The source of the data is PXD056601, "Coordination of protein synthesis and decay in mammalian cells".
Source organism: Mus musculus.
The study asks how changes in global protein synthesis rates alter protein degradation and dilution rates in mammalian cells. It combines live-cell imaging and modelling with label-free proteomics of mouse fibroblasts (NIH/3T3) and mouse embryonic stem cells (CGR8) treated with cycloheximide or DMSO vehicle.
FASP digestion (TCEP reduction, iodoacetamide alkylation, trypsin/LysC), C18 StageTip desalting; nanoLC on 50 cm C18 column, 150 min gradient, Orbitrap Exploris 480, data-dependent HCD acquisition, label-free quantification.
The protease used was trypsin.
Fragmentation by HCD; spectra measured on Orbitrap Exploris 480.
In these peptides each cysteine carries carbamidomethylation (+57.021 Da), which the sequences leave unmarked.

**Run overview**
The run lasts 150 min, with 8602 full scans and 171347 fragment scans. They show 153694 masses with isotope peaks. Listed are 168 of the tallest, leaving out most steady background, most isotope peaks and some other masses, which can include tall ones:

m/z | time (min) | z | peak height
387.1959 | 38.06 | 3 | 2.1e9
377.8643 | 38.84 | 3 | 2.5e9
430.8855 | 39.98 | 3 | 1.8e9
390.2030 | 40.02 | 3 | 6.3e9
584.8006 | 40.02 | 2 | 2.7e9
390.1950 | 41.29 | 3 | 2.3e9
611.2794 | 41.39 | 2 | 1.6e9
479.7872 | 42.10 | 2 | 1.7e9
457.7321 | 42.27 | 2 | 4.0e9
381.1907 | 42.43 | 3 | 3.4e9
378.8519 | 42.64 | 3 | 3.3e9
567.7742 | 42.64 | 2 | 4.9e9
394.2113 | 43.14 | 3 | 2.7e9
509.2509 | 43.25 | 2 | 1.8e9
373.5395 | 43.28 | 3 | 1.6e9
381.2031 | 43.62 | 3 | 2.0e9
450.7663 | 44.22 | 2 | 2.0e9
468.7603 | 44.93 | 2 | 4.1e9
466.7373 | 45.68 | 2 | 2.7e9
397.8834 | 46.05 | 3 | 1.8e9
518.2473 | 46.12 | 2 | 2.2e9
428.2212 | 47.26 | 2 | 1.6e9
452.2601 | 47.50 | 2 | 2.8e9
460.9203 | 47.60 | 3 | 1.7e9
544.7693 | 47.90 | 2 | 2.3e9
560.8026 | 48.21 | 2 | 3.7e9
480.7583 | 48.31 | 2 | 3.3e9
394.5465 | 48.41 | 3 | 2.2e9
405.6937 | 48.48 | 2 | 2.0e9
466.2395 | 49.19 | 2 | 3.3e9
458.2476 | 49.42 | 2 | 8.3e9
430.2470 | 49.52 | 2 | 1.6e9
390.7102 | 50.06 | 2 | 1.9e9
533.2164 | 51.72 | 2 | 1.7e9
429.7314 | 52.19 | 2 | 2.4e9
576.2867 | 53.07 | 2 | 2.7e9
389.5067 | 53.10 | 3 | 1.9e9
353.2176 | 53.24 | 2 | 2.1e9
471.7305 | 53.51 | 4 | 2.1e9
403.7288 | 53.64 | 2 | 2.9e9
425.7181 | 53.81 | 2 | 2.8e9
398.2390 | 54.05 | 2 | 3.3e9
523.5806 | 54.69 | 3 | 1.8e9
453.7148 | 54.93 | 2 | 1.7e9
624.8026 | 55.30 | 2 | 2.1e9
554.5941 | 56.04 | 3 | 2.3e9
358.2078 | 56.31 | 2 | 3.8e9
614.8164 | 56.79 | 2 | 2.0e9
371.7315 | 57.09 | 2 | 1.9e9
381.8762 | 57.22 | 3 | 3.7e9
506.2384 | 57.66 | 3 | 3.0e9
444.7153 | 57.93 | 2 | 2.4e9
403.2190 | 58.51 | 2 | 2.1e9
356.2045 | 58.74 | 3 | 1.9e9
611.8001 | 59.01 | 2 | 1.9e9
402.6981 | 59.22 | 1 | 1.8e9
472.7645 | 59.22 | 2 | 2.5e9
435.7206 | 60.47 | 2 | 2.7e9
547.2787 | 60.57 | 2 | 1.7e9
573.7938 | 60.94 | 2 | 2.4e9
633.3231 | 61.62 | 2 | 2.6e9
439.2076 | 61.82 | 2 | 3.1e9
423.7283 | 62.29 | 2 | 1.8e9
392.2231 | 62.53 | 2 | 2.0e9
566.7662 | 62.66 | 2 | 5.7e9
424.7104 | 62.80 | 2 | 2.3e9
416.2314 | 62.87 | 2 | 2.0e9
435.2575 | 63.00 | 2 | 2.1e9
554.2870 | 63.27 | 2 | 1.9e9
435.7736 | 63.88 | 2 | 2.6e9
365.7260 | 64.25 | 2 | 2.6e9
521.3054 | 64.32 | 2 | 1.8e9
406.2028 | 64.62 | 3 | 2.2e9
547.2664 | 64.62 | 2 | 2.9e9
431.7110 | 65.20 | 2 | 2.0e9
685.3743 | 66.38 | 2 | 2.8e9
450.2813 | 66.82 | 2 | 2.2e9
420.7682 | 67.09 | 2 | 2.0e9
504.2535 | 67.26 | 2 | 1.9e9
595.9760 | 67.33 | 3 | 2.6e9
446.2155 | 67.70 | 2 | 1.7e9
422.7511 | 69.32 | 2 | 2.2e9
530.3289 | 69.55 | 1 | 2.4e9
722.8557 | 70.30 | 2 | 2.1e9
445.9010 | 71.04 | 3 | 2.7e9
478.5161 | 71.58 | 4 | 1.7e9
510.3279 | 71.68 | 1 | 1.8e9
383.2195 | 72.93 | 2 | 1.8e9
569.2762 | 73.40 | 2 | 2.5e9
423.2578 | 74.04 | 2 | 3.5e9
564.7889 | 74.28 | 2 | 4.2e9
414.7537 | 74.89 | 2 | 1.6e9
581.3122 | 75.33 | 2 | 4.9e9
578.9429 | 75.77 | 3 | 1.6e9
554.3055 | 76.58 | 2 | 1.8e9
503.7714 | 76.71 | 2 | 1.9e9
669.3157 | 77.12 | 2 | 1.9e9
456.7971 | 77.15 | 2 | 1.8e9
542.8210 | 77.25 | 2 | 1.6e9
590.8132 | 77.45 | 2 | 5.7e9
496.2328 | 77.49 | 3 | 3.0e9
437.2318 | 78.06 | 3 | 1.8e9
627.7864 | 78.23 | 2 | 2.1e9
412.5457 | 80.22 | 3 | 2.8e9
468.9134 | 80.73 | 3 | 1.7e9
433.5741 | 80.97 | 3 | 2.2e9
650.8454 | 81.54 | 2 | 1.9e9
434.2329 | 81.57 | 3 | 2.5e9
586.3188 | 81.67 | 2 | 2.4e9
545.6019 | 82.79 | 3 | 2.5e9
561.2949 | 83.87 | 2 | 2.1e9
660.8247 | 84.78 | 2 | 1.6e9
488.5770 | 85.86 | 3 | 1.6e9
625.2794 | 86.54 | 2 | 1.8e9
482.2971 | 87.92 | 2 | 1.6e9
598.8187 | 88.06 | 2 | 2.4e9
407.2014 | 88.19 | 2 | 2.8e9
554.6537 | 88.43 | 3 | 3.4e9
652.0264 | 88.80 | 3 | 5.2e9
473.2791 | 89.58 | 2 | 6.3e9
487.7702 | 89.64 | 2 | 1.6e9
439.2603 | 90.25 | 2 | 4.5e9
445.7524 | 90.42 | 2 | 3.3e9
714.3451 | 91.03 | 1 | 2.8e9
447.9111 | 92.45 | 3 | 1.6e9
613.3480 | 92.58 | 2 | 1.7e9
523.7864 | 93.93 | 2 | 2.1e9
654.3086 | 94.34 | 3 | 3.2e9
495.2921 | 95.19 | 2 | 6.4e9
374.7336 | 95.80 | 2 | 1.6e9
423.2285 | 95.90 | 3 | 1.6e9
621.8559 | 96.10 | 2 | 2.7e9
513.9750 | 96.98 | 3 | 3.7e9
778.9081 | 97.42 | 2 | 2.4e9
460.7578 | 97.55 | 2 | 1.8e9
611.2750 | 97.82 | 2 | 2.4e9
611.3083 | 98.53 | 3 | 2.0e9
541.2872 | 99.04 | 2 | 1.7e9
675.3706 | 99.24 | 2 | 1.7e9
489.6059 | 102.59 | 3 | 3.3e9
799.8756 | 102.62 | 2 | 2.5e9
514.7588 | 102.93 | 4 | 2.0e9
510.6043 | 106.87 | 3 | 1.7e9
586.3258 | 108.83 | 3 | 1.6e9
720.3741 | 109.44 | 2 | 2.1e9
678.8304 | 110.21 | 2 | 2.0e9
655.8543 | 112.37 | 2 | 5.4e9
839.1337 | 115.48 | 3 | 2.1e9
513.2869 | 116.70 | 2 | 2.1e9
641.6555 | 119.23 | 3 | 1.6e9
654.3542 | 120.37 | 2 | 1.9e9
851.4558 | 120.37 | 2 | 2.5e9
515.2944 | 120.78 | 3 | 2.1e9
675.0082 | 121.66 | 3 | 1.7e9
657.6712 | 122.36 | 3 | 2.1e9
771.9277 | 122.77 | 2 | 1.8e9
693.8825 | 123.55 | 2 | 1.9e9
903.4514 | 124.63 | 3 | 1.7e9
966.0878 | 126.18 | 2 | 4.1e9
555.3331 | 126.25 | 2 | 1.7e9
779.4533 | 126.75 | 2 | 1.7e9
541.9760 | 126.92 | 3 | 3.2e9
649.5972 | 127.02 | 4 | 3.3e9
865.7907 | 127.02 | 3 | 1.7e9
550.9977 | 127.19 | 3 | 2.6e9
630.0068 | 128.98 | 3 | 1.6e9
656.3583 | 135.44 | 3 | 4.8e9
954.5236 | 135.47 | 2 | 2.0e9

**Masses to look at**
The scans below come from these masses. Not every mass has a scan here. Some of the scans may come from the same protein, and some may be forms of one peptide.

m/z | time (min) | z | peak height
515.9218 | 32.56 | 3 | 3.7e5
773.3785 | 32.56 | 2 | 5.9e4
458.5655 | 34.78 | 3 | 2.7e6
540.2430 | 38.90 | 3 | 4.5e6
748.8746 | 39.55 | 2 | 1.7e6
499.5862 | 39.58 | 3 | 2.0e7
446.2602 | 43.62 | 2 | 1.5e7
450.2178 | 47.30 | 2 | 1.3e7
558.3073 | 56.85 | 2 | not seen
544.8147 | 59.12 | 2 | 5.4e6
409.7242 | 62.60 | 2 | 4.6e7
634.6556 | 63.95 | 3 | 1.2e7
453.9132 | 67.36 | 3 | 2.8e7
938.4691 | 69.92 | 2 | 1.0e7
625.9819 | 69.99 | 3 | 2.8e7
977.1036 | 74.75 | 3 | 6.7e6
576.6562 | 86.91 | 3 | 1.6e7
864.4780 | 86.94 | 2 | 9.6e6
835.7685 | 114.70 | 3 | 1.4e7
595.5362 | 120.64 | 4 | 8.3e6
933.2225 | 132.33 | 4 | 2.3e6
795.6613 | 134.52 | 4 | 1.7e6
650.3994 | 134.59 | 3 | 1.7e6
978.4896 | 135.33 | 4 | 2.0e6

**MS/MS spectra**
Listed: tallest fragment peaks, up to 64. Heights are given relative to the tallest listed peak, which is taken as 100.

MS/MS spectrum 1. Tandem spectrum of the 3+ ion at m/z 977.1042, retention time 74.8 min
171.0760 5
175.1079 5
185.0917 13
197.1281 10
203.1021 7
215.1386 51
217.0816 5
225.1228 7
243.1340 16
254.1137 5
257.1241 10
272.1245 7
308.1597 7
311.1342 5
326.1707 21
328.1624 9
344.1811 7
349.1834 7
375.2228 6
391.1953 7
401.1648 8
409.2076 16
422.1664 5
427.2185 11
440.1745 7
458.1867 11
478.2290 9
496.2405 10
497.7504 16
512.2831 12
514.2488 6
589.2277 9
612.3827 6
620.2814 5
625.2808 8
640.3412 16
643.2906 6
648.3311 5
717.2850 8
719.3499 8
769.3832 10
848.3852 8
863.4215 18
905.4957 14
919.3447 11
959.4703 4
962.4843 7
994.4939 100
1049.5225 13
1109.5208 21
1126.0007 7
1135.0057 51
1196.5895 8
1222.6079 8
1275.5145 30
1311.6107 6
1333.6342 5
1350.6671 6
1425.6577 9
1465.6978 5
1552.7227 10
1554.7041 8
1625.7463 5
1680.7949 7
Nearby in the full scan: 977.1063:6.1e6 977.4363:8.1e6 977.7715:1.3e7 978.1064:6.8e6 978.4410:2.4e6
Peptide: EITTSEPGSSEMGASDQLDPQEGAHVEK
How sure: high, 99%
Competing matches: none in contention
Protein: Golgi-specific brefeldin A-resistance guanine nucleotide exchange factor 1 (Gbf1, Q6DFZ1)
Peak labels: y3 = 375.2228 | y4 = 512.2831 | y6 = 640.3412 | y7 = 769.3832 | y9 = 994.4939 | y9(2+) = 497.7504 | y10 = 1109.5208 | y11 = 1222.6079 | y12 = 1350.6671 | y13 = 1465.6978 | y14 = 1552.7227 | y16 = 1680.7949 | y22(2+) = 1135.0057 | b2 = 243.1340 | b3 = 344.1811 | y12-17 = 1333.6342 | y22-18(2+) = 1126.0007 | b2-18 = 225.1228 | b3-18 = 326.1707 | b4-18 = 427.2185 | b5-18 = 514.2488 | b6-18 = 643.2906 | a2 = 215.1386 | internal TT-28 = 175.1079 | internal TT-18 = 185.0917 | internal TT = 203.1021 | internal SE = 217.0816 | internal PGSSE = 458.1867 | internal PGSSEM = 589.2277 | internal PQEGAH = 620.2814
Probably mixed in: AANAAENDFSVSQAEVSSR, 2+, precursor 976.95. Ions: b3 = 257.1241 | b4 = 328.1624 | y3 = 349.1834 | y6 = 648.3311 | y8 = 863.4215 | y9 = 962.4843 | y10 = 1049.5225 | y11 = 1196.5895 | y12 = 1311.6107 | y13 = 1425.6577 | y14 = 1554.7041 | y15 = 1625.7463

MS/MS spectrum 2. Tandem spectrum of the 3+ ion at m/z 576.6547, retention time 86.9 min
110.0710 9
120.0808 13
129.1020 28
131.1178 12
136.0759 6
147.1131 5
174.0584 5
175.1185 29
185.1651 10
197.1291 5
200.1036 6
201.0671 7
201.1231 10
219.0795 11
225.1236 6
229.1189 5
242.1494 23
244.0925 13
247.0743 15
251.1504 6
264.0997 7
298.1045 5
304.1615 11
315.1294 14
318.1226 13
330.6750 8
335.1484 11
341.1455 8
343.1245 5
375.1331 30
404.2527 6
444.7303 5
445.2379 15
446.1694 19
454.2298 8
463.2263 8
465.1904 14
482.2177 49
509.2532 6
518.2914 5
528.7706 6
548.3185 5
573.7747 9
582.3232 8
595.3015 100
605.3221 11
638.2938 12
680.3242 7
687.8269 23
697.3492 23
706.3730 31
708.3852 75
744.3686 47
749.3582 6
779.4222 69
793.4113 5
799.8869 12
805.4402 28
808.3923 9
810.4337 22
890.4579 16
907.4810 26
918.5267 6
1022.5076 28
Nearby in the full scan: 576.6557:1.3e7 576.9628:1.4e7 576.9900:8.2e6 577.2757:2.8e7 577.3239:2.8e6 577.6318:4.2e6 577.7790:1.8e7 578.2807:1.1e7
Peptide: DLKPENILVTSNGTVK
How sure: high, 99%
Competing matches: none in contention
Protein: Cyclin-dependent kinase 4 (Cdk4, P30285)
Peak labels: y1 = 147.1131 | y4 = 404.2527 | y5 = 518.2914 | y6 = 605.3221 | y7 = 706.3730 | y8 = 805.4402 | y9 = 918.5267 | b2 = 229.1189 | b6 = 697.3492 | b7 = 810.4337 | y1-18 = 129.1020 | b6-17 = 680.3242 | b7-17 = 793.4113 | a2 = 201.1231
Probably mixed in: MDQAIIFCR, 2+, precursor 577.28. Ions: y1 = 175.1185 | b2 = 247.0743 | y2 = 335.1484 | b3 = 375.1331 | b4 = 446.1694 | y3 = 482.2177 | y4 = 595.3015 | y5 = 708.3852 | y6 = 779.4222 | y7 = 907.4810 | y8 = 1022.5076

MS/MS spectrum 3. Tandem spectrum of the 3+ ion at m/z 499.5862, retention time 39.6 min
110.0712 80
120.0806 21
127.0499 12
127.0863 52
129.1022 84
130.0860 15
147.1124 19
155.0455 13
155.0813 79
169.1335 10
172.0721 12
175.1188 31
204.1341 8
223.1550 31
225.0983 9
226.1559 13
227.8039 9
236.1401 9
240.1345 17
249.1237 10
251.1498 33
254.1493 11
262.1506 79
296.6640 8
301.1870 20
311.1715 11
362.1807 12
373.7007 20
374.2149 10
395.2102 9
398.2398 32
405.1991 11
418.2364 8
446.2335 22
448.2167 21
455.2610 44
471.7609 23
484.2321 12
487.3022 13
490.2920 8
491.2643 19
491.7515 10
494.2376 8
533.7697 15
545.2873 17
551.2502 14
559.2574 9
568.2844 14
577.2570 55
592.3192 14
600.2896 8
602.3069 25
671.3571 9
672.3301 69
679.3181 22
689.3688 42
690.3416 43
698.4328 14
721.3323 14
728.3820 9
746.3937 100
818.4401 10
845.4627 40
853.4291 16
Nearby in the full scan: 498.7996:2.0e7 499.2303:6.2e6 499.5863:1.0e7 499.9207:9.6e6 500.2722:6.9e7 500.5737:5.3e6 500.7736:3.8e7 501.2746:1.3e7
Peptide: HLEGGGQKIEADSR
How sure: high, 99%
Competing matches: none in contention
Protein: Golgi-specific brefeldin A-resistance guanine nucleotide exchange factor 1 (Gbf1, Q6DFZ1)
Peak labels: y1 = 175.1188 | y2 = 262.1506 | y4 = 448.2167 | y5 = 577.2570 | y6 = 690.3416 | y7 = 818.4401 | b2 = 251.1498 | b5 = 494.2376 | b6 = 551.2502 | b7 = 679.3181 | y6-18 = 672.3301 | b3-18 = 362.1807 | b8-18(2+) = 395.2102 | a2 = 223.1550 | internal GGG = 172.0721 | imm. H = 110.0712
Probably mixed in: GPVGPHGPPGK, 2+, precursor 500.27. Ions: y1 = 147.1124 | b2 = 155.0813 | y2 = 204.1341 | b3 = 254.1493 | y3 = 301.1870 | b4 = 311.1715 | y4 = 398.2398 | y5 = 455.2610 | y6 = 592.3192 | b7 = 602.3069 | y7 = 689.3688 | y8 = 746.3937 | y9 = 845.4627 | b10 = 853.4291

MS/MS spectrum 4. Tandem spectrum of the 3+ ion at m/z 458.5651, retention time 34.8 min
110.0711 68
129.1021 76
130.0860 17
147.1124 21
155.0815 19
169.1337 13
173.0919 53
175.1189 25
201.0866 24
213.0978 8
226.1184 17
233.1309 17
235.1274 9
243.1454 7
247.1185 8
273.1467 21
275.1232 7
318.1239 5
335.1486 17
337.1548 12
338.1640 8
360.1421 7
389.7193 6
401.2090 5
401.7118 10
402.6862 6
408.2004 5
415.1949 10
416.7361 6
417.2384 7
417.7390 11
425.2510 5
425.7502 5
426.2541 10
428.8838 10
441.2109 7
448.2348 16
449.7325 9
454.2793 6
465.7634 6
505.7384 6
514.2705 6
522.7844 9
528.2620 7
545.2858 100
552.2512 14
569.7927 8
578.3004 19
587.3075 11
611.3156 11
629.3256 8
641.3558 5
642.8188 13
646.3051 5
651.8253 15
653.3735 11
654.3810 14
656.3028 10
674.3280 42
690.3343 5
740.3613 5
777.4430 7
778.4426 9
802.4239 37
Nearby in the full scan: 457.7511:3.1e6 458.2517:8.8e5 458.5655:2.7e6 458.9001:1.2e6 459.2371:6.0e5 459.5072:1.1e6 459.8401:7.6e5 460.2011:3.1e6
Peptide: AEENKKEPLCR
How sure: high, 99%
Competing matches: none in contention
Protein: Ubiquitin domain-containing protein UBFD1 (Ubfd1, Q78JW9)
Peak labels: y1 = 175.1189 | y2 = 335.1486 | y3 = 448.2348 | y4 = 545.2858 | y4(2+) = 273.1467 | y5 = 674.3280 | y6 = 802.4239 | y6(2+) = 401.7118 | y7(2+) = 465.7634 | y8(2+) = 522.7844 | y9(2+) = 587.3075 | y10(2+) = 651.8253 | b2 = 201.0866 | y2-17 = 318.1239 | y4-17 = 528.2620 | y8-17(2+) = 514.2705 | y9-18(2+) = 578.3004 | y10-18(2+) = 642.8188 | a2 = 173.0919 | internal NK = 243.1454

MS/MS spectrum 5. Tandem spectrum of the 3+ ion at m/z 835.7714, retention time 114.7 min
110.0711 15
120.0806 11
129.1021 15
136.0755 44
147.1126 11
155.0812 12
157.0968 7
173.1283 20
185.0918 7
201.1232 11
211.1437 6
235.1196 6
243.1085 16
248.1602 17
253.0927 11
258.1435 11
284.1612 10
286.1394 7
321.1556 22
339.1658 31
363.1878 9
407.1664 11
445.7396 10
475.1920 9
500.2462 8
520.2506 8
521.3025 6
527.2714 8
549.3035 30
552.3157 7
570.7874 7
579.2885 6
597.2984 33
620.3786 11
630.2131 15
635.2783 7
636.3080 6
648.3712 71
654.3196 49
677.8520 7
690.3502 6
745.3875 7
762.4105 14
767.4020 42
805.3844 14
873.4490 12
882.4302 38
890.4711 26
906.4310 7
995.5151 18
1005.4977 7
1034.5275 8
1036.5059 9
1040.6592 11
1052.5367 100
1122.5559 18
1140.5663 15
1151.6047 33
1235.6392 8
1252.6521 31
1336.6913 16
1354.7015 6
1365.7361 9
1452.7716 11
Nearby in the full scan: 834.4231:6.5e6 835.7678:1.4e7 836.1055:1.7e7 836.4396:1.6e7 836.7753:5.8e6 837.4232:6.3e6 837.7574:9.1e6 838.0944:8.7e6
Peptide: PGPSPLVNQYSLTVGLDLGPHDTK
How sure: high, 99%
Competing matches: none in contention
Protein: Golgi-specific brefeldin A-resistance guanine nucleotide exchange factor 1 (Gbf1, Q6DFZ1)
Peak labels: y1 = 147.1126 | y2 = 248.1602 | y3 = 363.1878 | y4 = 500.2462 | y5 = 597.2984 | y6 = 654.3196 | y7 = 767.4020 | y8 = 882.4302 | y9 = 995.5151 | y10 = 1052.5367 | y11 = 1151.6047 | y12 = 1252.6521 | y13 = 1365.7361 | y14 = 1452.7716 | b2 = 155.0812 | b4 = 339.1658 | b6 = 549.3035 | b7 = 648.3712 | b8 = 762.4105 | b9 = 890.4711 | b11 = 1140.5663 | b13 = 1354.7015 | y1-18 = 129.1021 | y5-18 = 579.2885 | y6-18 = 636.3080 | y10-18 = 1034.5275 | b4-18 = 321.1556 | b8-17 = 745.3875 | b9-17 = 873.4490 | b10-17 = 1036.5059 | b11-18 = 1122.5559 | b12-18 = 1235.6392 | b13-18 = 1336.6913 | a7 = 620.3786 | internal VG = 157.0968 | internal SL-28 = 173.1283 | internal PS = 185.0918 | internal SL = 201.1232 | internal PL = 211.1437 | internal PH = 235.1196 | internal NQ = 243.1085 | internal HD = 253.0927 | internal TVG = 258.1435 | internal GLD = 286.1394 | internal GPHD = 407.1664 | internal PLVNQ = 552.3157 | imm. H = 110.0711 | imm. Y = 136.0755

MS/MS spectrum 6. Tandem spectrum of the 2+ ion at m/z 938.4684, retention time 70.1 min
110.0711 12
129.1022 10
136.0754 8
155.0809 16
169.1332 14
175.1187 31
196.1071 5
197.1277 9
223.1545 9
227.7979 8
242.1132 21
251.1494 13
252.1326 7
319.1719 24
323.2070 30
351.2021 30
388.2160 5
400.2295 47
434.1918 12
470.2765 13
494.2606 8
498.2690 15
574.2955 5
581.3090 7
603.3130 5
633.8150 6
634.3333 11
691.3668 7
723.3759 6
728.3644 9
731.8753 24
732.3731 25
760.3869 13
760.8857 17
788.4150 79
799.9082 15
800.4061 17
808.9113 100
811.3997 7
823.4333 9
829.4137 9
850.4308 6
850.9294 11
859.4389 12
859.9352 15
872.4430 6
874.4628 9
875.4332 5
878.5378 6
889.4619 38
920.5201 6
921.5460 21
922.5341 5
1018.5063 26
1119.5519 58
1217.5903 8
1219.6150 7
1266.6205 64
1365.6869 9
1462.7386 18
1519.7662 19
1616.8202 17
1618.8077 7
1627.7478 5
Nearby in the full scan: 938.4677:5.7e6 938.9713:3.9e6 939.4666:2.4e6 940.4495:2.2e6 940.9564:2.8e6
Peptide: GTTPGPVFTETPGPHPQR
How sure: high, 99%
Competing matches: none in contention
Protein: Receptor-interacting serine/threonine-protein kinase 3 (Ripk3, Q9QZL0)
Peak labels: y1 = 175.1187 | y3 = 400.2295 | y6 = 691.3668 | y7 = 788.4150 | y8 = 889.4619 | y9 = 1018.5063 | y10 = 1119.5519 | y11 = 1266.6205 | y11(2+) = 633.8150 | y12 = 1365.6869 | y13 = 1462.7386 | y13(2+) = 731.8753 | y14 = 1519.7662 | y14(2+) = 760.3869 | y15 = 1616.8202 | y15(2+) = 808.9113 | y16(2+) = 859.4389 | y8-17 = 872.4430 | y15-18(2+) = 799.9082 | y15-17(2+) = 800.4061 | y16-18(2+) = 850.4308 | y16-17(2+) = 850.9294 | b3-18 = 242.1132 | internal PG = 155.0809 | internal PV-28 = 169.1332 | internal PV = 197.1277 | internal PGP = 252.1326 | internal PGPV = 351.2021 | internal PGPVF = 498.2690 | imm. H = 110.0711 | y13(2+)+i = 732.3731 | y14(2+)+i = 760.8857 | y16(2+)+i = 859.9352

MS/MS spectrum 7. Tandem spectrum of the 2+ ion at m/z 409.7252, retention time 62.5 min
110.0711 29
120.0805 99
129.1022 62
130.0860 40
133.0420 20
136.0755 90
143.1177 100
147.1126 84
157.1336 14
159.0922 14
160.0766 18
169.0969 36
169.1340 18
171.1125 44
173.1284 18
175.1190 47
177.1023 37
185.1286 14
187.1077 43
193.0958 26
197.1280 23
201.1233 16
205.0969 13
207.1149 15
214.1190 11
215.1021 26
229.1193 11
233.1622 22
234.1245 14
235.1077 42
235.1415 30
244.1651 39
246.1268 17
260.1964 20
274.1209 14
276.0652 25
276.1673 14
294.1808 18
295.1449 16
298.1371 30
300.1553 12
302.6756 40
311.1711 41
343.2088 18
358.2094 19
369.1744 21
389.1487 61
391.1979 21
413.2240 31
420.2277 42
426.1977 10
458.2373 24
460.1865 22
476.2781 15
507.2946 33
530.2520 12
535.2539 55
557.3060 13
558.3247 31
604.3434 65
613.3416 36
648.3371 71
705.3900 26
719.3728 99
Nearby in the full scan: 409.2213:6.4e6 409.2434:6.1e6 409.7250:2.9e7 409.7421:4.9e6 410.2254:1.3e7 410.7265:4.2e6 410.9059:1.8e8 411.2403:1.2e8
Peptide: VALDCIK
How sure: high, 99%
Competing matches: none in contention
Protein: Golgi-specific brefeldin A-resistance guanine nucleotide exchange factor 1 (Gbf1, Q6DFZ1)
Peak labels: y1 = 147.1126 | y2 = 260.1964 | y3 = 420.2277 | y4 = 535.2539 | y5 = 648.3371 | y6 = 719.3728 | b2 = 171.1125 | y1-18 = 129.1022 | y1-17 = 130.0860 | a2 = 143.1177 | internal ALD = 300.1553 | internal LDC = 389.1487 | internal ALDC = 460.1865 | imm. C(cam) = 133.0420

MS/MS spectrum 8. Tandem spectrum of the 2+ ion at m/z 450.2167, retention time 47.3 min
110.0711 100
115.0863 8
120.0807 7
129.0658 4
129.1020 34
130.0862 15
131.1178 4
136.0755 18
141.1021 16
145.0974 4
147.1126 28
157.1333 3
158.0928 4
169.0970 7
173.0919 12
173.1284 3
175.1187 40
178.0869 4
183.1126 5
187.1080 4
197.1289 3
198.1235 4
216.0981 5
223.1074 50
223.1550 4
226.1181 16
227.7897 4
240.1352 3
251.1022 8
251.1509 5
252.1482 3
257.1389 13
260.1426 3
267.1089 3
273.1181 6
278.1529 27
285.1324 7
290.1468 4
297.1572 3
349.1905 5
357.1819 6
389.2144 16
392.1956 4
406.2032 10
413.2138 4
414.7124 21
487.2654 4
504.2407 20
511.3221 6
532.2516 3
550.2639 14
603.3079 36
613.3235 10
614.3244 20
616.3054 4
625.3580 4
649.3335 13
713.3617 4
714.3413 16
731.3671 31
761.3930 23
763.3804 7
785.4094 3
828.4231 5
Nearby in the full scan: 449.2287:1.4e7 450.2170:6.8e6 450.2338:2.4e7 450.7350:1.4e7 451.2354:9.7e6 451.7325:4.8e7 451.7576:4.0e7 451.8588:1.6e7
Peptide: SYVGTNMK
How sure: high, 99%
Competing matches: none in contention
Protein: Golgi-specific brefeldin A-resistance guanine nucleotide exchange factor 1 (Gbf1, Q6DFZ1)
Peak labels: y1 = 147.1126 | y2 = 278.1529 | y3 = 392.1956 | y5 = 550.2639 | y6 = 649.3335 | b2 = 251.1022 | y1-18 = 129.1020 | y1-17 = 130.0862 | y2-18 = 260.1426 | y5-18 = 532.2516 | a2 = 223.1074 | internal GTN = 273.1181 | imm. Y = 136.0755

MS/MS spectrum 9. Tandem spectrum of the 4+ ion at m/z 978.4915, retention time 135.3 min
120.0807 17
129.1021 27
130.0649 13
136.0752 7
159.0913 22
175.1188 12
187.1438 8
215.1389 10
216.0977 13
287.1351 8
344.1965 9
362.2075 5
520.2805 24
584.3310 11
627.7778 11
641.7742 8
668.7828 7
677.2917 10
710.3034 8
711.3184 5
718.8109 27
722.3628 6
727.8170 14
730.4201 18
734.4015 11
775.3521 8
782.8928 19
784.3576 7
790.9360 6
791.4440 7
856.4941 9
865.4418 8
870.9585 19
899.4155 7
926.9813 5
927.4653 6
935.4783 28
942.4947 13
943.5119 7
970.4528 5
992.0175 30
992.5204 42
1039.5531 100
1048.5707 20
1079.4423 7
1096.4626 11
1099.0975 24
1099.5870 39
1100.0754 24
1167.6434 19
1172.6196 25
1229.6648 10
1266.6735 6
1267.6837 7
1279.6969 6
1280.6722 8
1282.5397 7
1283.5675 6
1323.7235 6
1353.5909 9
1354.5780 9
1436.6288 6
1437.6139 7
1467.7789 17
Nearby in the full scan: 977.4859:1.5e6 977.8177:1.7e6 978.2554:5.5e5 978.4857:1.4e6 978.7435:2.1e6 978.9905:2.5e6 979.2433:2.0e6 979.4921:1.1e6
Peptide: TNAANIHSGDDWATLFTLLECIGSGVKPPDALQATAR
How sure: high, 99%
Competing matches: none in contention
Protein: Golgi-specific brefeldin A-resistance guanine nucleotide exchange factor 1 (Gbf1, Q6DFZ1)
Peak labels: y1 = 175.1188 | y7 = 730.4201 | y9 = 942.4947 | y10 = 1039.5531 | y10(2+) = 520.2805 | y11 = 1167.6434 | y11(2+) = 584.3310 | y13 = 1323.7235 | y15 = 1467.7789 | y15(2+) = 734.4015 | y16(2+) = 790.9360 | y17(2+) = 870.9585 | y18(2+) = 935.4783 | y19(2+) = 992.0175 | y20(2+) = 1048.5707 | y21(2+) = 1099.0975 | y22(2+) = 1172.6196 | y24(2+) = 1279.6969 | b2 = 216.0977 | b3 = 287.1351 | b7 = 722.3628 | b11 = 1096.4626 | b12 = 1282.5397 | b12(2+) = 641.7742 | b13 = 1353.5909 | b13(2+) = 677.2917 | b14(2+) = 727.8170 | b15(2+) = 784.3576 | y18-17(2+) = 926.9813 | b11-17 = 1079.4423 | b13-17(2+) = 668.7828 | b14-18 = 1436.6288 | b14-17 = 1437.6139 | b14-18(2+) = 718.8109 | b15-18(2+) = 775.3521 | b17-18(2+) = 899.4155 | internal TL-28 = 187.1438 | internal TL = 215.1389 | internal TLF-18 = 344.1965 | internal TLF = 362.2075 | imm. F = 120.0807 | imm. W = 159.0913 | y16(2+)+i = 791.4440 | y19(2+)+i = 992.5204

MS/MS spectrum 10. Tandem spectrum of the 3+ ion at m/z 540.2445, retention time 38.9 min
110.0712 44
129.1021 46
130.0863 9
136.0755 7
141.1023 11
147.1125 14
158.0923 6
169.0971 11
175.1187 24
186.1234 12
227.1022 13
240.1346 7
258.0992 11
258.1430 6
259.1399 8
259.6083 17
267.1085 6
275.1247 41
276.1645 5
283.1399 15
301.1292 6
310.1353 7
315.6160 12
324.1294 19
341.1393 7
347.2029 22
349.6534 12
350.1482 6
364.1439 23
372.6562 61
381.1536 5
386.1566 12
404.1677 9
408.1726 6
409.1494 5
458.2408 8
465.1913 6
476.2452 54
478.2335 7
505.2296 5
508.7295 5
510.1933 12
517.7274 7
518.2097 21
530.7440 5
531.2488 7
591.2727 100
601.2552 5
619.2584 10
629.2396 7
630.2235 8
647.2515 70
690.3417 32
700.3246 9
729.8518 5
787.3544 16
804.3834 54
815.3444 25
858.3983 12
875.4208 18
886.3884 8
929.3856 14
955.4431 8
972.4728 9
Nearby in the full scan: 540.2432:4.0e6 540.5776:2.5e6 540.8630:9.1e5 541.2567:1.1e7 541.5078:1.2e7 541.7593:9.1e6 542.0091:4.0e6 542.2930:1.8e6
Peptide: HHENEPANVDEATR
How sure: high, 99%
Competing matches: none in contention
Protein: Ribosomal biogenesis factor (Rbis, Q0VG62)
Peak labels: y1 = 175.1187 | y2 = 276.1645 | y3 = 347.2029 | y4 = 476.2452 | y5 = 591.2727 | y6 = 690.3417 | y7 = 804.3834 | y8 = 875.4208 | y9 = 972.4728 | b2 = 275.1247 | b3 = 404.1677 | b4 = 518.2097 | b4(2+) = 259.6083 | b5 = 647.2515 | b5(2+) = 324.1294 | b6(2+) = 372.6562 | b7 = 815.3444 | b7(2+) = 408.1726 | b8 = 929.3856 | b8(2+) = 465.1913 | y1-17 = 158.0923 | y2-17 = 259.1399 | y7-17 = 787.3544 | y8-17 = 858.3983 | y9-17 = 955.4431 | b3-18 = 386.1566 | b5-18 = 629.2396 | b5-17 = 630.2235 | b5-17(2+) = 315.6160 | b6-17(2+) = 364.1439 | a5 = 619.2584 | internal PA-28 = 141.1023 | internal PA = 169.0971 | internal EP = 227.1022 | internal HE = 267.1085 | internal PAN = 283.1399 | internal HEN = 381.1536 | internal HENE = 510.1933 | imm. H = 110.0712

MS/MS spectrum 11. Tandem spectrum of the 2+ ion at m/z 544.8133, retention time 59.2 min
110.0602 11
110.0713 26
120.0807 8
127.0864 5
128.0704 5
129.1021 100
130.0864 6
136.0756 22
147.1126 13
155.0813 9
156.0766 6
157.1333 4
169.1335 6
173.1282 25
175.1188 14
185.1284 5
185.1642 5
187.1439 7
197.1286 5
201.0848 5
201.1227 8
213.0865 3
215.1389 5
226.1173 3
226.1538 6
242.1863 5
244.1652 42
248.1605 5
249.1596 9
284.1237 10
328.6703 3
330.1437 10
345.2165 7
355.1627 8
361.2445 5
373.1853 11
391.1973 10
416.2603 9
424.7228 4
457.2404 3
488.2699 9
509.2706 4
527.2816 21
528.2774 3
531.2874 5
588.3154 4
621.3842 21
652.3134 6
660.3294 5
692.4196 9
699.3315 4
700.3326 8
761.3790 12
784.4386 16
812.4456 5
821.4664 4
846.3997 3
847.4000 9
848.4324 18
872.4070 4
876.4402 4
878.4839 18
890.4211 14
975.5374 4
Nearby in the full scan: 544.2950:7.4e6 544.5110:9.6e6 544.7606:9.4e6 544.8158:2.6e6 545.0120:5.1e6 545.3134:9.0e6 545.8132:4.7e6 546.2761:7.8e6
Peptide: LPGEAPVIHR
How sure: high, 99%
Competing matches: none in contention
Protein: Golgi-specific brefeldin A-resistance guanine nucleotide exchange factor 1 (Gbf1, Q6DFZ1)
Peak labels: y1 = 175.1188 | y5 = 621.3842 | y6 = 692.4196 | y7 = 821.4664 | y8 = 878.4839 | y9 = 975.5374 | y9(2+) = 488.2699 | imm. H = 110.0713

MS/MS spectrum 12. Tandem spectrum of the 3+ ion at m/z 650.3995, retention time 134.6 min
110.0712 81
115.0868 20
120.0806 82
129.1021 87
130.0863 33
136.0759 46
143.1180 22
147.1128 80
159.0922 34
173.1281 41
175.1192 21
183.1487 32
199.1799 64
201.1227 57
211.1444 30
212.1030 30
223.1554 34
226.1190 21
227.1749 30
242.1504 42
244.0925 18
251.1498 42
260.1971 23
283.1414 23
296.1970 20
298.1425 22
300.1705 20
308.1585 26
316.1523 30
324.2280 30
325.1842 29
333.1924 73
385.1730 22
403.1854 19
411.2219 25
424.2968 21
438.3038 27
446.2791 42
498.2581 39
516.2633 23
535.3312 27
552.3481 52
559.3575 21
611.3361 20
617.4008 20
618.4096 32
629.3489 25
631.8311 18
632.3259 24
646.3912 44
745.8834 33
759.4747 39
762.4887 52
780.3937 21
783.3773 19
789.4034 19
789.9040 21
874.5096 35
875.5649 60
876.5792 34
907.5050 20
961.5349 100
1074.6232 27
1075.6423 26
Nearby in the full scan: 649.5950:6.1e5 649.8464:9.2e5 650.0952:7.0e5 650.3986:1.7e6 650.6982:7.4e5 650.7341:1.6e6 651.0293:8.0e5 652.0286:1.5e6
Peptide: NPLKVPLLLSDLSLLWK
How sure: high, 99%
Competing matches: none in contention
Protein: Trafficking protein particle complex 8 (Trappc8, A0A286YCX6)
Peak labels: y1 = 147.1128 | y2 = 333.1924 | y3 = 446.2791 | y4 = 559.3575 | y5 = 646.3912 | y6 = 759.4747 | y7 = 874.5096 | y8 = 961.5349 | y9 = 1074.6232 | b2 = 212.1030 | b3 = 325.1842 | b5 = 552.3481 | b7 = 762.4887 | b8 = 875.5649 | y1-18 = 129.1021 | y1-17 = 130.0863 | b3-17 = 308.1585 | b5-17 = 535.3312 | internal LSD = 316.1523 | internal PLL = 324.2280 | internal SDLS = 403.1854 | internal PLKV = 438.3038 | imm. W = 159.0922

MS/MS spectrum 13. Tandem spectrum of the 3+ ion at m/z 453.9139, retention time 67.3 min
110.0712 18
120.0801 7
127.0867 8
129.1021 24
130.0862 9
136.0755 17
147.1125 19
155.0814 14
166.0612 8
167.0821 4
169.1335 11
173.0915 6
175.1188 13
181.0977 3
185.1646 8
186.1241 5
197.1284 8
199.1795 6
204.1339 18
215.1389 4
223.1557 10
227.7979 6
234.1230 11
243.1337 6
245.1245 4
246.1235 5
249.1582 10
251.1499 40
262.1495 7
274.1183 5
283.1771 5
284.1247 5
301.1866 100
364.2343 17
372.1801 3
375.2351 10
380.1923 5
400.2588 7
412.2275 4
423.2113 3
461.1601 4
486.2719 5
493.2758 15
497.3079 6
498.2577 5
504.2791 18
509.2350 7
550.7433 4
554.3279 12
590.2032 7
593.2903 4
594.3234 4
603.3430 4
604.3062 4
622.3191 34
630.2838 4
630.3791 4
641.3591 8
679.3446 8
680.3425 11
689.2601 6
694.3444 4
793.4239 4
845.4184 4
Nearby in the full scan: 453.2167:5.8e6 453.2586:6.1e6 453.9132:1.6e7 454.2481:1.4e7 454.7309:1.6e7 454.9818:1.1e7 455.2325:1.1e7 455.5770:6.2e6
Peptide: LHLEEPSGPVPGK
How sure: high, 99%
Competing matches: none in contention
Protein: Receptor-interacting serine/threonine-protein kinase 3 (Ripk3, Q9QZL0)
Peak labels: y1 = 147.1125 | y2 = 204.1339 | y3 = 301.1866 | y4 = 400.2588 | y5 = 497.3079 | y5(2+) = 249.1582 | y6 = 554.3279 | y7 = 641.3591 | b2 = 251.1499 | b3 = 364.2343 | b4 = 493.2758 | b5 = 622.3191 | y1-18 = 129.1021 | y1-17 = 130.0862 | y2-18 = 186.1241 | y3-18 = 283.1771 | b5-18 = 604.3062 | b8-18 = 845.4184 | b8-18(2+) = 423.2113 | a2 = 223.1557 | a5 = 594.3234 | internal GP-28 = 127.0867 | internal GP = 155.0814 | internal PV-28 = 169.1335 | internal PV = 197.1284 | internal LE-28 = 215.1389 | internal LE = 243.1337 | internal HLE = 380.1923 | internal HLEE = 509.2350 | imm. H = 110.0712
Probably mixed in: YCHEVKPGEIVEISR, 4+, precursor 454.73. Ions: y1 = 175.1188 | y2 = 262.1495 | y3 = 375.2351 | b3 = 461.1601 | y4 = 504.2791 | b4 = 590.2032 | y5 = 603.3430

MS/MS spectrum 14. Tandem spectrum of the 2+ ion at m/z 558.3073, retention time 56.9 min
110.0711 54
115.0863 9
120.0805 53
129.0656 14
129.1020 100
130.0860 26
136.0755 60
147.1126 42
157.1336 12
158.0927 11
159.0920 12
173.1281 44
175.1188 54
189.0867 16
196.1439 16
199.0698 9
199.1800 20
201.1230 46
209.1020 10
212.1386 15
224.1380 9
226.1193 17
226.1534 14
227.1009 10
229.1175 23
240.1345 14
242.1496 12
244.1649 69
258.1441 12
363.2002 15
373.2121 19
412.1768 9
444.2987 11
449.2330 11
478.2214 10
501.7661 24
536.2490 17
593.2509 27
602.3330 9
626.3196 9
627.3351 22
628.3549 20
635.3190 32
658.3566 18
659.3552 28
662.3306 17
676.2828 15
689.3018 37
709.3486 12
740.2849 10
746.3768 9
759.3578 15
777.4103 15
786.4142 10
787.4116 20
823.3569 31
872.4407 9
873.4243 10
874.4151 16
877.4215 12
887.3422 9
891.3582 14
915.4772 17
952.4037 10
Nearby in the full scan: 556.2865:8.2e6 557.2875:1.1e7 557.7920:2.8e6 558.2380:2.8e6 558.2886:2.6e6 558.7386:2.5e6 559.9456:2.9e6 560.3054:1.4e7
Peptide: LPQFKEEPK
How sure: high, 99%
Competing matches: none in contention
Protein: Golgi-specific brefeldin A-resistance guanine nucleotide exchange factor 1 (Gbf1, Q6DFZ1)
Peak labels: y1 = 147.1126 | y2 = 244.1649 | y3 = 373.2121 | y6 = 777.4103 | y8(2+) = 501.7661 | b7 = 872.4407 | y1-18 = 129.1020 | y1-17 = 130.0860 | y2-18 = 226.1534 | b6-18(2+) = 363.2002 | imm. F = 120.0805

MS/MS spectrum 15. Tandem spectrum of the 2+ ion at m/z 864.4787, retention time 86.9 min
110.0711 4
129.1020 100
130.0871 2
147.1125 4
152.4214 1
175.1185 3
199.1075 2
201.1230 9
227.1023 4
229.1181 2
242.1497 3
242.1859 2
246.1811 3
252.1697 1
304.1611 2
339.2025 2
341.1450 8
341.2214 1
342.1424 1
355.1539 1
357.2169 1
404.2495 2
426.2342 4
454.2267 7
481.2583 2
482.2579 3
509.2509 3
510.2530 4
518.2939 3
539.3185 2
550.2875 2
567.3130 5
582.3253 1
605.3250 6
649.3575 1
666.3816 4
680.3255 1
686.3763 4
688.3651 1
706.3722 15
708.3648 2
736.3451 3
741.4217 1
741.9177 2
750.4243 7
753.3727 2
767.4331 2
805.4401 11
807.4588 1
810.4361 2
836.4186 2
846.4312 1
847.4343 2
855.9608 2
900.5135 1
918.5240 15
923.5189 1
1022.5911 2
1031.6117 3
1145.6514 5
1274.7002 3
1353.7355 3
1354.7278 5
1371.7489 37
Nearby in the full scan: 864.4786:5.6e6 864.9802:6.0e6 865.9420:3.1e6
The same neutral mass as scan 2, at another charge and at about the same time. Recurring here: scan 2's b7, y1, y4, y5, y6, y7, y8 and y9.
Peptide: DLKPENILVTSNGTVK
How sure: high, 99%
Competing matches: none in contention
Protein: Cyclin-dependent kinase 4 (Cdk4, P30285)
Peak labels: y1 = 147.1125 | y2 = 246.1811 | y4 = 404.2495 | y5 = 518.2939 | y6 = 605.3250 | y7 = 706.3722 | y8 = 805.4401 | y9 = 918.5240 | y10 = 1031.6117 | y11 = 1145.6514 | y12 = 1274.7002 | y13 = 1371.7489 | y13(2+) = 686.3763 | y14(2+) = 750.4243 | b2 = 229.1181 | b3 = 357.2169 | b7 = 810.4361 | b8 = 923.5189 | b9 = 1022.5911 | y1-18 = 129.1020 | y1-17 = 130.0871 | y7-18 = 688.3651 | y9-18 = 900.5135 | y13-18 = 1353.7355 | y13-17 = 1354.7278 | y14-18(2+) = 741.4217 | y14-17(2+) = 741.9177 | b3-18 = 339.2025 | b6-17 = 680.3255 | a2 = 201.1230 | prec-17(2+) = 855.9608 | internal PE-28 = 199.1075 | internal PE = 227.1023 | internal LK = 242.1859 | internal PEN = 341.1450 | internal PENI = 454.2267 | internal PENIL = 567.3130 | internal PENILV = 666.3816

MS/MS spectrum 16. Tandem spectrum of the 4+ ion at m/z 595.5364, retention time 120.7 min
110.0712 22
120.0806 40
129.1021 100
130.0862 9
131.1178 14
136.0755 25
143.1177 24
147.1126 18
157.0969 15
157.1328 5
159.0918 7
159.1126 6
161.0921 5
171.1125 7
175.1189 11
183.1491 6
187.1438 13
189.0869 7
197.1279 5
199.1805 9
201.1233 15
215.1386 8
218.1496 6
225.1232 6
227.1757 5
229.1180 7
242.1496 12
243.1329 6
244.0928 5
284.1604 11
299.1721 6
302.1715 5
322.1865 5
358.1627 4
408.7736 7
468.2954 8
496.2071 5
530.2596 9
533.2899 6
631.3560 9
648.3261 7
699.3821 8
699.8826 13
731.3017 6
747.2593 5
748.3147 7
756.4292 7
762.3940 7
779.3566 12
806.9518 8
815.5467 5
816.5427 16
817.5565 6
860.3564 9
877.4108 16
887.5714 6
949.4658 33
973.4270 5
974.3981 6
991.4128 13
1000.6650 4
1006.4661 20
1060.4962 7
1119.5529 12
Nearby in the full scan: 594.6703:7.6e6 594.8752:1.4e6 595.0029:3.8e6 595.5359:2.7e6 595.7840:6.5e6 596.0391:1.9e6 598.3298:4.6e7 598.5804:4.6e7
Peptide: GVNGGKDFEQDILEDMYHAIK
How sure: fairly high, 90%
Competing matches: none in contention
Protein: Golgi-specific brefeldin A-resistance guanine nucleotide exchange factor 1 (Gbf1, Q6DFZ1)
Peak labels: y1 = 147.1126 | y4 = 468.2954 | y5 = 631.3560 | y6 = 762.3940 | y8 = 1006.4661 | y9 = 1119.5529 | b2 = 157.0969 | y1-17 = 130.0862 | a2 = 129.1021 | internal IL-28 = 199.1805 | internal DI-28 = 201.1233 | internal LE-28 = 215.1386 | internal LE-18 = 225.1232 | internal IL = 227.1757 | internal DI = 229.1180 | internal LE = 243.1329 | internal QD = 244.0928 | internal HAI = 322.1865 | internal LED = 358.1627 | imm. H = 110.0712 | imm. F = 120.0806 | imm. Y = 136.0755

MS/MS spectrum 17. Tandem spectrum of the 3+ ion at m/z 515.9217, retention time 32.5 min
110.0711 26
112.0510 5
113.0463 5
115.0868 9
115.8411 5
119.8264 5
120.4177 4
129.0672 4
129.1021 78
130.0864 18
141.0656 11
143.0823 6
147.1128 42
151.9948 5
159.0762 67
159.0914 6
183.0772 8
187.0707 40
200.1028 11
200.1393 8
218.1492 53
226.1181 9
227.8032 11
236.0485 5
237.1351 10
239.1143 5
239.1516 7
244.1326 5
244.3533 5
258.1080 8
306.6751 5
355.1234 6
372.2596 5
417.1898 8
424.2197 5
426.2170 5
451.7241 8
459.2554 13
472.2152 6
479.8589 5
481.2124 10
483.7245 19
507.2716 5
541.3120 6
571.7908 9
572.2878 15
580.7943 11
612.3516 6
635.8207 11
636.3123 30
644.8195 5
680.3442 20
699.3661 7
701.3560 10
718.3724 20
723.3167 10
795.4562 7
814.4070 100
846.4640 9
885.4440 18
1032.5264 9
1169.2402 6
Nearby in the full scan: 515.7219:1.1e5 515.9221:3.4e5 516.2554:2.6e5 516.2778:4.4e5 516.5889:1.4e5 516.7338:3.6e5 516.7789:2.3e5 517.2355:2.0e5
Peptide: DAAQQDAKAEENKK
How sure: high, 99%
Competing matches: none in contention
Protein: Ubiquitin domain-containing protein UBFD1 (Ubfd1, Q78JW9)
Peak labels: y1 = 147.1128 | y6 = 718.3724 | y7 = 846.4640 | y8(2+) = 459.2554 | y9 = 1032.5264 | y10(2+) = 580.7943 | y11(2+) = 644.8195 | y12(2+) = 680.3442 | b2 = 187.0707 | b3 = 258.1080 | y1-18 = 129.1021 | y1-17 = 130.0864 | y10-18(2+) = 571.7908 | y10-17(2+) = 572.2878 | y11-18(2+) = 635.8207 | y11-17(2+) = 636.3123 | a2 = 159.0762

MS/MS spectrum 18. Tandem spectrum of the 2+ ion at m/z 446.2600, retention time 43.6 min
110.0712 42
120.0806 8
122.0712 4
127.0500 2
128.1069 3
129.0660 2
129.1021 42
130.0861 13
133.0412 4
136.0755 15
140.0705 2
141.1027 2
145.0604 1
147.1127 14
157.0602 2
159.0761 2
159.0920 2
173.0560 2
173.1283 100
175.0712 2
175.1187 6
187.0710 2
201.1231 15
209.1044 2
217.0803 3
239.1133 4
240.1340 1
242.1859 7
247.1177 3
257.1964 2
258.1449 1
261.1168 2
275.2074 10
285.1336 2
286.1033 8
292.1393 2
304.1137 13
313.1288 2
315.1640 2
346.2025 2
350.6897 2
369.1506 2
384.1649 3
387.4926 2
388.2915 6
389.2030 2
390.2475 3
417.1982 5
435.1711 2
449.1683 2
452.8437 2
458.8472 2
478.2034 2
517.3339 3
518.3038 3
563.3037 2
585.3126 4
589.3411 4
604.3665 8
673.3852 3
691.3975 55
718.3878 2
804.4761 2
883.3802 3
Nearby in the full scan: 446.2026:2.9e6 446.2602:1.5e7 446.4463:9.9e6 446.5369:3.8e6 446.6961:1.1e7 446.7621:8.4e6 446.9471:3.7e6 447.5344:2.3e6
Peptide: SLSSELKK
How sure: high, 99%
Competing matches: none in contention
Protein: Trafficking protein particle complex 8 (Trappc8, A0A286YCX6)
Peak labels: y1 = 147.1127 | y2 = 275.2074 | y3 = 388.2915 | y4 = 517.3339 | y5 = 604.3665 | y6 = 691.3975 | y6(2+) = 346.2025 | y7 = 804.4761 | b2 = 201.1231 | y1-18 = 129.1021 | y1-17 = 130.0861 | y2-18 = 257.1964 | y6-18 = 673.3852 | a2 = 173.1283 | internal SS-18 = 157.0602 | internal SS = 175.0712 | internal SE = 217.0803 | internal LK = 242.1859 | internal SSE-18 = 286.1033 | internal SSE = 304.1137 | internal LSSE = 417.1982

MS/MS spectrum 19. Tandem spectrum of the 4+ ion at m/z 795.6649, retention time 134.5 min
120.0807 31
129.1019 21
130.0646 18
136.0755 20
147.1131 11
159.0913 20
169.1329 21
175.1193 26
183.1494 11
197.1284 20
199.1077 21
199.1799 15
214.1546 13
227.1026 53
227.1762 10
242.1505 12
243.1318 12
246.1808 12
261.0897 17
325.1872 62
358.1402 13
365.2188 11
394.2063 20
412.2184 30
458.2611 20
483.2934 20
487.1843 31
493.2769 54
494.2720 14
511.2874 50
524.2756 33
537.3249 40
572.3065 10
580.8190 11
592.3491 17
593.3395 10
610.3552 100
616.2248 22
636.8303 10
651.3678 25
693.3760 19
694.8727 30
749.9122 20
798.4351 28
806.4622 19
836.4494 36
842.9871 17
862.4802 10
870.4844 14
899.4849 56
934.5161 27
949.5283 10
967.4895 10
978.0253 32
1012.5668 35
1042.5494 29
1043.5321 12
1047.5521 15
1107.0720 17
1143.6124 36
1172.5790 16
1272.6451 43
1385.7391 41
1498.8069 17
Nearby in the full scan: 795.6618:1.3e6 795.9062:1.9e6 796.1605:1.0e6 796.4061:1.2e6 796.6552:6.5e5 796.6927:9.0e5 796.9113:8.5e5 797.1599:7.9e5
Peptide: PVQSVVPEMEESGAQLLLEMLTFNPHKR
How sure: high, 99%
Competing matches: none in contention
Protein: Cyclin-dependent kinase 4 (Cdk4, P30285)
Peak labels: y1 = 175.1193 | y4 = 537.3249 | y5 = 651.3678 | y6 = 798.4351 | y7 = 899.4849 | y8 = 1012.5668 | y9 = 1143.6124 | y9(2+) = 572.3065 | y10 = 1272.6451 | y10(2+) = 636.8303 | y11 = 1385.7391 | y11(2+) = 693.3760 | y12 = 1498.8069 | y12(2+) = 749.9122 | y13(2+) = 806.4622 | y14(2+) = 870.4844 | y16(2+) = 934.5161 | y17(2+) = 978.0253 | y18(2+) = 1042.5494 | y19(2+) = 1107.0720 | b2 = 197.1284 | b3 = 325.1872 | b4 = 412.2184 | b5 = 511.2874 | b6 = 610.3552 | b8 = 836.4494 | b9 = 967.4895 | b4-18 = 394.2063 | b5-18 = 493.2769 | b6-18 = 592.3491 | a2 = 169.1329 | a5 = 483.2934 | internal PE-28 = 199.1077 | internal LL-28 = 199.1799 | internal QL-28 = 214.1546 | internal PE = 227.1026 | internal LL = 227.1762 | internal QL = 242.1505 | internal LE = 243.1318 | internal EM = 261.0897 | internal PEM = 358.1402 | internal PEME = 487.1843 | internal PEMEE = 616.2248 | imm. F = 120.0807

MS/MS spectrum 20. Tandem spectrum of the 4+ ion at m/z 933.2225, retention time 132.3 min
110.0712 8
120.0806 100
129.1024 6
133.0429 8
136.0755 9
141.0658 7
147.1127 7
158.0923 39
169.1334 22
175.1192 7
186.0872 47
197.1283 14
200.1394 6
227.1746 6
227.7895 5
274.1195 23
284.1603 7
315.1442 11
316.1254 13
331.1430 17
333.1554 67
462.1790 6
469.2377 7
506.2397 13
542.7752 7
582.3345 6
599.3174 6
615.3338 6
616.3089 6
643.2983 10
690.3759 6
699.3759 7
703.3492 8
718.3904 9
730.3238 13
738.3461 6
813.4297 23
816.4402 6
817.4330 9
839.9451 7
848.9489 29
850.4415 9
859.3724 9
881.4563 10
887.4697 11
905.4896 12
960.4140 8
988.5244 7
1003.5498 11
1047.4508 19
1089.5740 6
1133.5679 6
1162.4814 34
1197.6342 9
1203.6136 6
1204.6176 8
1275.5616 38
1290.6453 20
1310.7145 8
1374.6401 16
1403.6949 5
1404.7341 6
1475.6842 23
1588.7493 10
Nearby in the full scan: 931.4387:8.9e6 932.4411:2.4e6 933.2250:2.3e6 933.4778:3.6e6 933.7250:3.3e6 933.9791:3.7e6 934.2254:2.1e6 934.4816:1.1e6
Peptide: NAFPVSGQLYTTHLLSLDALLTVIDSTESHCQAK
How sure: fairly high, 90%
Competing matches: none in contention
Protein: Golgi-specific brefeldin A-resistance guanine nucleotide exchange factor 1 (Gbf1, Q6DFZ1)
Peak labels: y1 = 147.1127 | y4 = 506.2397 | y5 = 643.2983 | y6 = 730.3238 | y7 = 859.3724 | y8 = 960.4140 | y9 = 1047.4508 | y10 = 1162.4814 | y11 = 1275.5616 | y12 = 1374.6401 | y13 = 1475.6842 | y13(2+) = 738.3461 | y14 = 1588.7493 | b2 = 186.0872 | b3 = 333.1554 | b6 = 616.3089 | y1-18 = 129.1024 | y2-18 = 200.1394 | b3-18 = 315.1442 | b3-17 = 316.1254 | a2 = 158.0923 | internal PV-28 = 169.1334 | internal PV = 197.1283 | internal LL = 227.1746 | internal PVS = 284.1603 | internal PVSGQ = 469.2377 | imm. H = 110.0712 | imm. F = 120.0806 | imm. C(cam) = 133.0429 | imm. Y = 136.0755
Probably mixed in: AVCMLSNTTAIAEAWAR, 2+, precursor 932.96. Ions: y1 = 175.1192 | b3 = 331.1430 | y6 = 703.3492 | y7 = 816.4402 | y8 = 887.4697 | y9 = 988.5244 | y10 = 1089.5740 | y11 = 1203.6136 | y12 = 1290.6453

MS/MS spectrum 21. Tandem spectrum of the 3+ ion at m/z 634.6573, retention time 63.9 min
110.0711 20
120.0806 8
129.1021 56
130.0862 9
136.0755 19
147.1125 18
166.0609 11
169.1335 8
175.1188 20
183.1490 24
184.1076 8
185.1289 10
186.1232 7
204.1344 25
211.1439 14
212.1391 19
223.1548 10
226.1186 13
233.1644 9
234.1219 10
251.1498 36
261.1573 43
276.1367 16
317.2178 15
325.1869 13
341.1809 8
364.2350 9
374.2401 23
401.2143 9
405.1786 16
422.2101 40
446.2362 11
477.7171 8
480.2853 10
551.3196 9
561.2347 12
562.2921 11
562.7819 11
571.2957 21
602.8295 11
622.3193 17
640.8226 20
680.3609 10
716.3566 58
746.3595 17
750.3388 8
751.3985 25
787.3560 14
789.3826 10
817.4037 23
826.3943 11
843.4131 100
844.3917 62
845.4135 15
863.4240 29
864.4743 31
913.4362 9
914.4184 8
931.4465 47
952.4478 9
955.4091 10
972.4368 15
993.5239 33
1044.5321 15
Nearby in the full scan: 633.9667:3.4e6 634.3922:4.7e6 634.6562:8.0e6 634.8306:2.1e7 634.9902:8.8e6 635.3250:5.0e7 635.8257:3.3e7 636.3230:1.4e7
Relative to scan 13, this peptide measures about 542.23 Da heavier. Shared peaks include scan 13's b2, b3 and b5. Shifted by that mass: scan 13's y2 to 746.3595 (y6 here), y3 to 843.4131 (y7 here).
Peptide: LHLEEPSGPVPGKCPER
How sure: high, 99%
Competing matches: none in contention
Protein: Receptor-interacting serine/threonine-protein kinase 3 (Ripk3, Q9QZL0)
Peak labels: y1 = 175.1188 | y3 = 401.2143 | y6 = 746.3595 | y7 = 843.4131 | y7(2+) = 422.2101 | y12(2+) = 640.8226 | b2 = 251.1498 | b3 = 364.2350 | b5 = 622.3193 | b8 = 863.4240 | y15-18(2+) = 817.4037 | b8-18 = 845.4135 | a2 = 223.1548 | internal SGPV = 341.1809 | imm. H = 110.0711
Probably mixed in: M(ox)KEIAEAYLGK, 2+, precursor 634.83. Ions: y1 = 147.1125 | y2 = 204.1344 | b2 = 276.1367 | y3 = 317.2178 | b3 = 405.1786 | y5 = 551.3196 | y6 = 680.3609 | y7 = 751.3985 | b7 = 789.3826 | b8 = 952.4478 | y9 = 993.5239

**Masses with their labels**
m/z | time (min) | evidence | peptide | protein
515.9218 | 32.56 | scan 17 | DAAQQDAKAEENKK | Ubfd1
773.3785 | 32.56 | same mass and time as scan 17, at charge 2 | DAAQQDAKAEENKK | Ubfd1
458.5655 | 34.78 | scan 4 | AEENKKEPLCR | Ubfd1
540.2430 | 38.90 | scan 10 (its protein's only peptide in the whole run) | HHENEPANVDEATR | Rbis (rests on one peptide)
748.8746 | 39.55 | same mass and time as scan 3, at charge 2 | HLEGGGQKIEADSR | Gbf1
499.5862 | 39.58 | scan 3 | HLEGGGQKIEADSR | Gbf1
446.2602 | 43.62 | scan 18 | SLSSELKK | Trappc8
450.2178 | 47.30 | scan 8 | SYVGTNMK | Gbf1
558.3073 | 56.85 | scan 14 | LPQFKEEPK | Gbf1
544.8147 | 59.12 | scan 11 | LPGEAPVIHR | Gbf1
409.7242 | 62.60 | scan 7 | VALDCIK | Gbf1
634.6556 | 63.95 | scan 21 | LHLEEPSGPVPGKCPER | Ripk3
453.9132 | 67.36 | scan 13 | LHLEEPSGPVPGK | Ripk3
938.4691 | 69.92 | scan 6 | GTTPGPVFTETPGPHPQR | Ripk3
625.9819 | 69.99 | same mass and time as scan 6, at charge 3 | GTTPGPVFTETPGPHPQR | Ripk3
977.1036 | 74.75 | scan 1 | EITTSEPGSSEMGASDQLDPQEGAHVEK | Gbf1
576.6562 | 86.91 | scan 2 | DLKPENILVTSNGTVK | Cdk4
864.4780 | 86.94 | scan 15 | DLKPENILVTSNGTVK | Cdk4
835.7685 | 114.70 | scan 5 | PGPSPLVNQYSLTVGLDLGPHDTK | Gbf1
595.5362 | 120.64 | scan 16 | GVNGGKDFEQDILEDMYHAIK | Gbf1
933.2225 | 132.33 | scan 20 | NAFPVSGQLYTTHLLSLDALLTVIDSTESHCQAK | Gbf1
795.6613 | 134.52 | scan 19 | PVQSVVPEMEESGAQLLLEMLTFNPHKR | Cdk4
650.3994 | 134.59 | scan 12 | NPLKVPLLLSDLSLLWK | Trappc8
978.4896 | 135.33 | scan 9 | TNAANIHSGDDWATLFTLLECIGSGVKPPDALQATAR | Gbf1

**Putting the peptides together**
- Scans 1, 3, 5, 7, 8, 9, 11, 14, 16 and 20: 10 peptides of Golgi-specific brefeldin A-resistance guanine nucleotide exchange factor 1 (Gbf1, Q6DFZ1). These scans cover residues 196-212, 317-344, 562-595, 791-800, 860-880, 1106-1112, 1252-1288, 1366-1389 and 1524-1537 of its 1861 residues.
- Scans 2, 15 and 19: 2 peptides of Cyclin-dependent kinase 4 (Cdk4, P30285). These scans cover residues 140-155 and 256-283 of its 303 residues.
- Scans 4 and 17: 2 peptides of Ubiquitin domain-containing protein UBFD1 (Ubfd1, Q78JW9). These scans cover residues 227-245 of its 368 residues.
- Scans 6, 13 and 21: 3 peptides of Receptor-interacting serine/threonine-protein kinase 3 (Ripk3, Q9QZL0). These scans cover residues 347-363 and 397-414 of its 486 residues.
- Scans 12 and 18: 2 peptides of Trafficking protein particle complex 8 (Trappc8, A0A286YCX6). These scans cover residues 763-779 and 1202-1209 of its 1437 residues.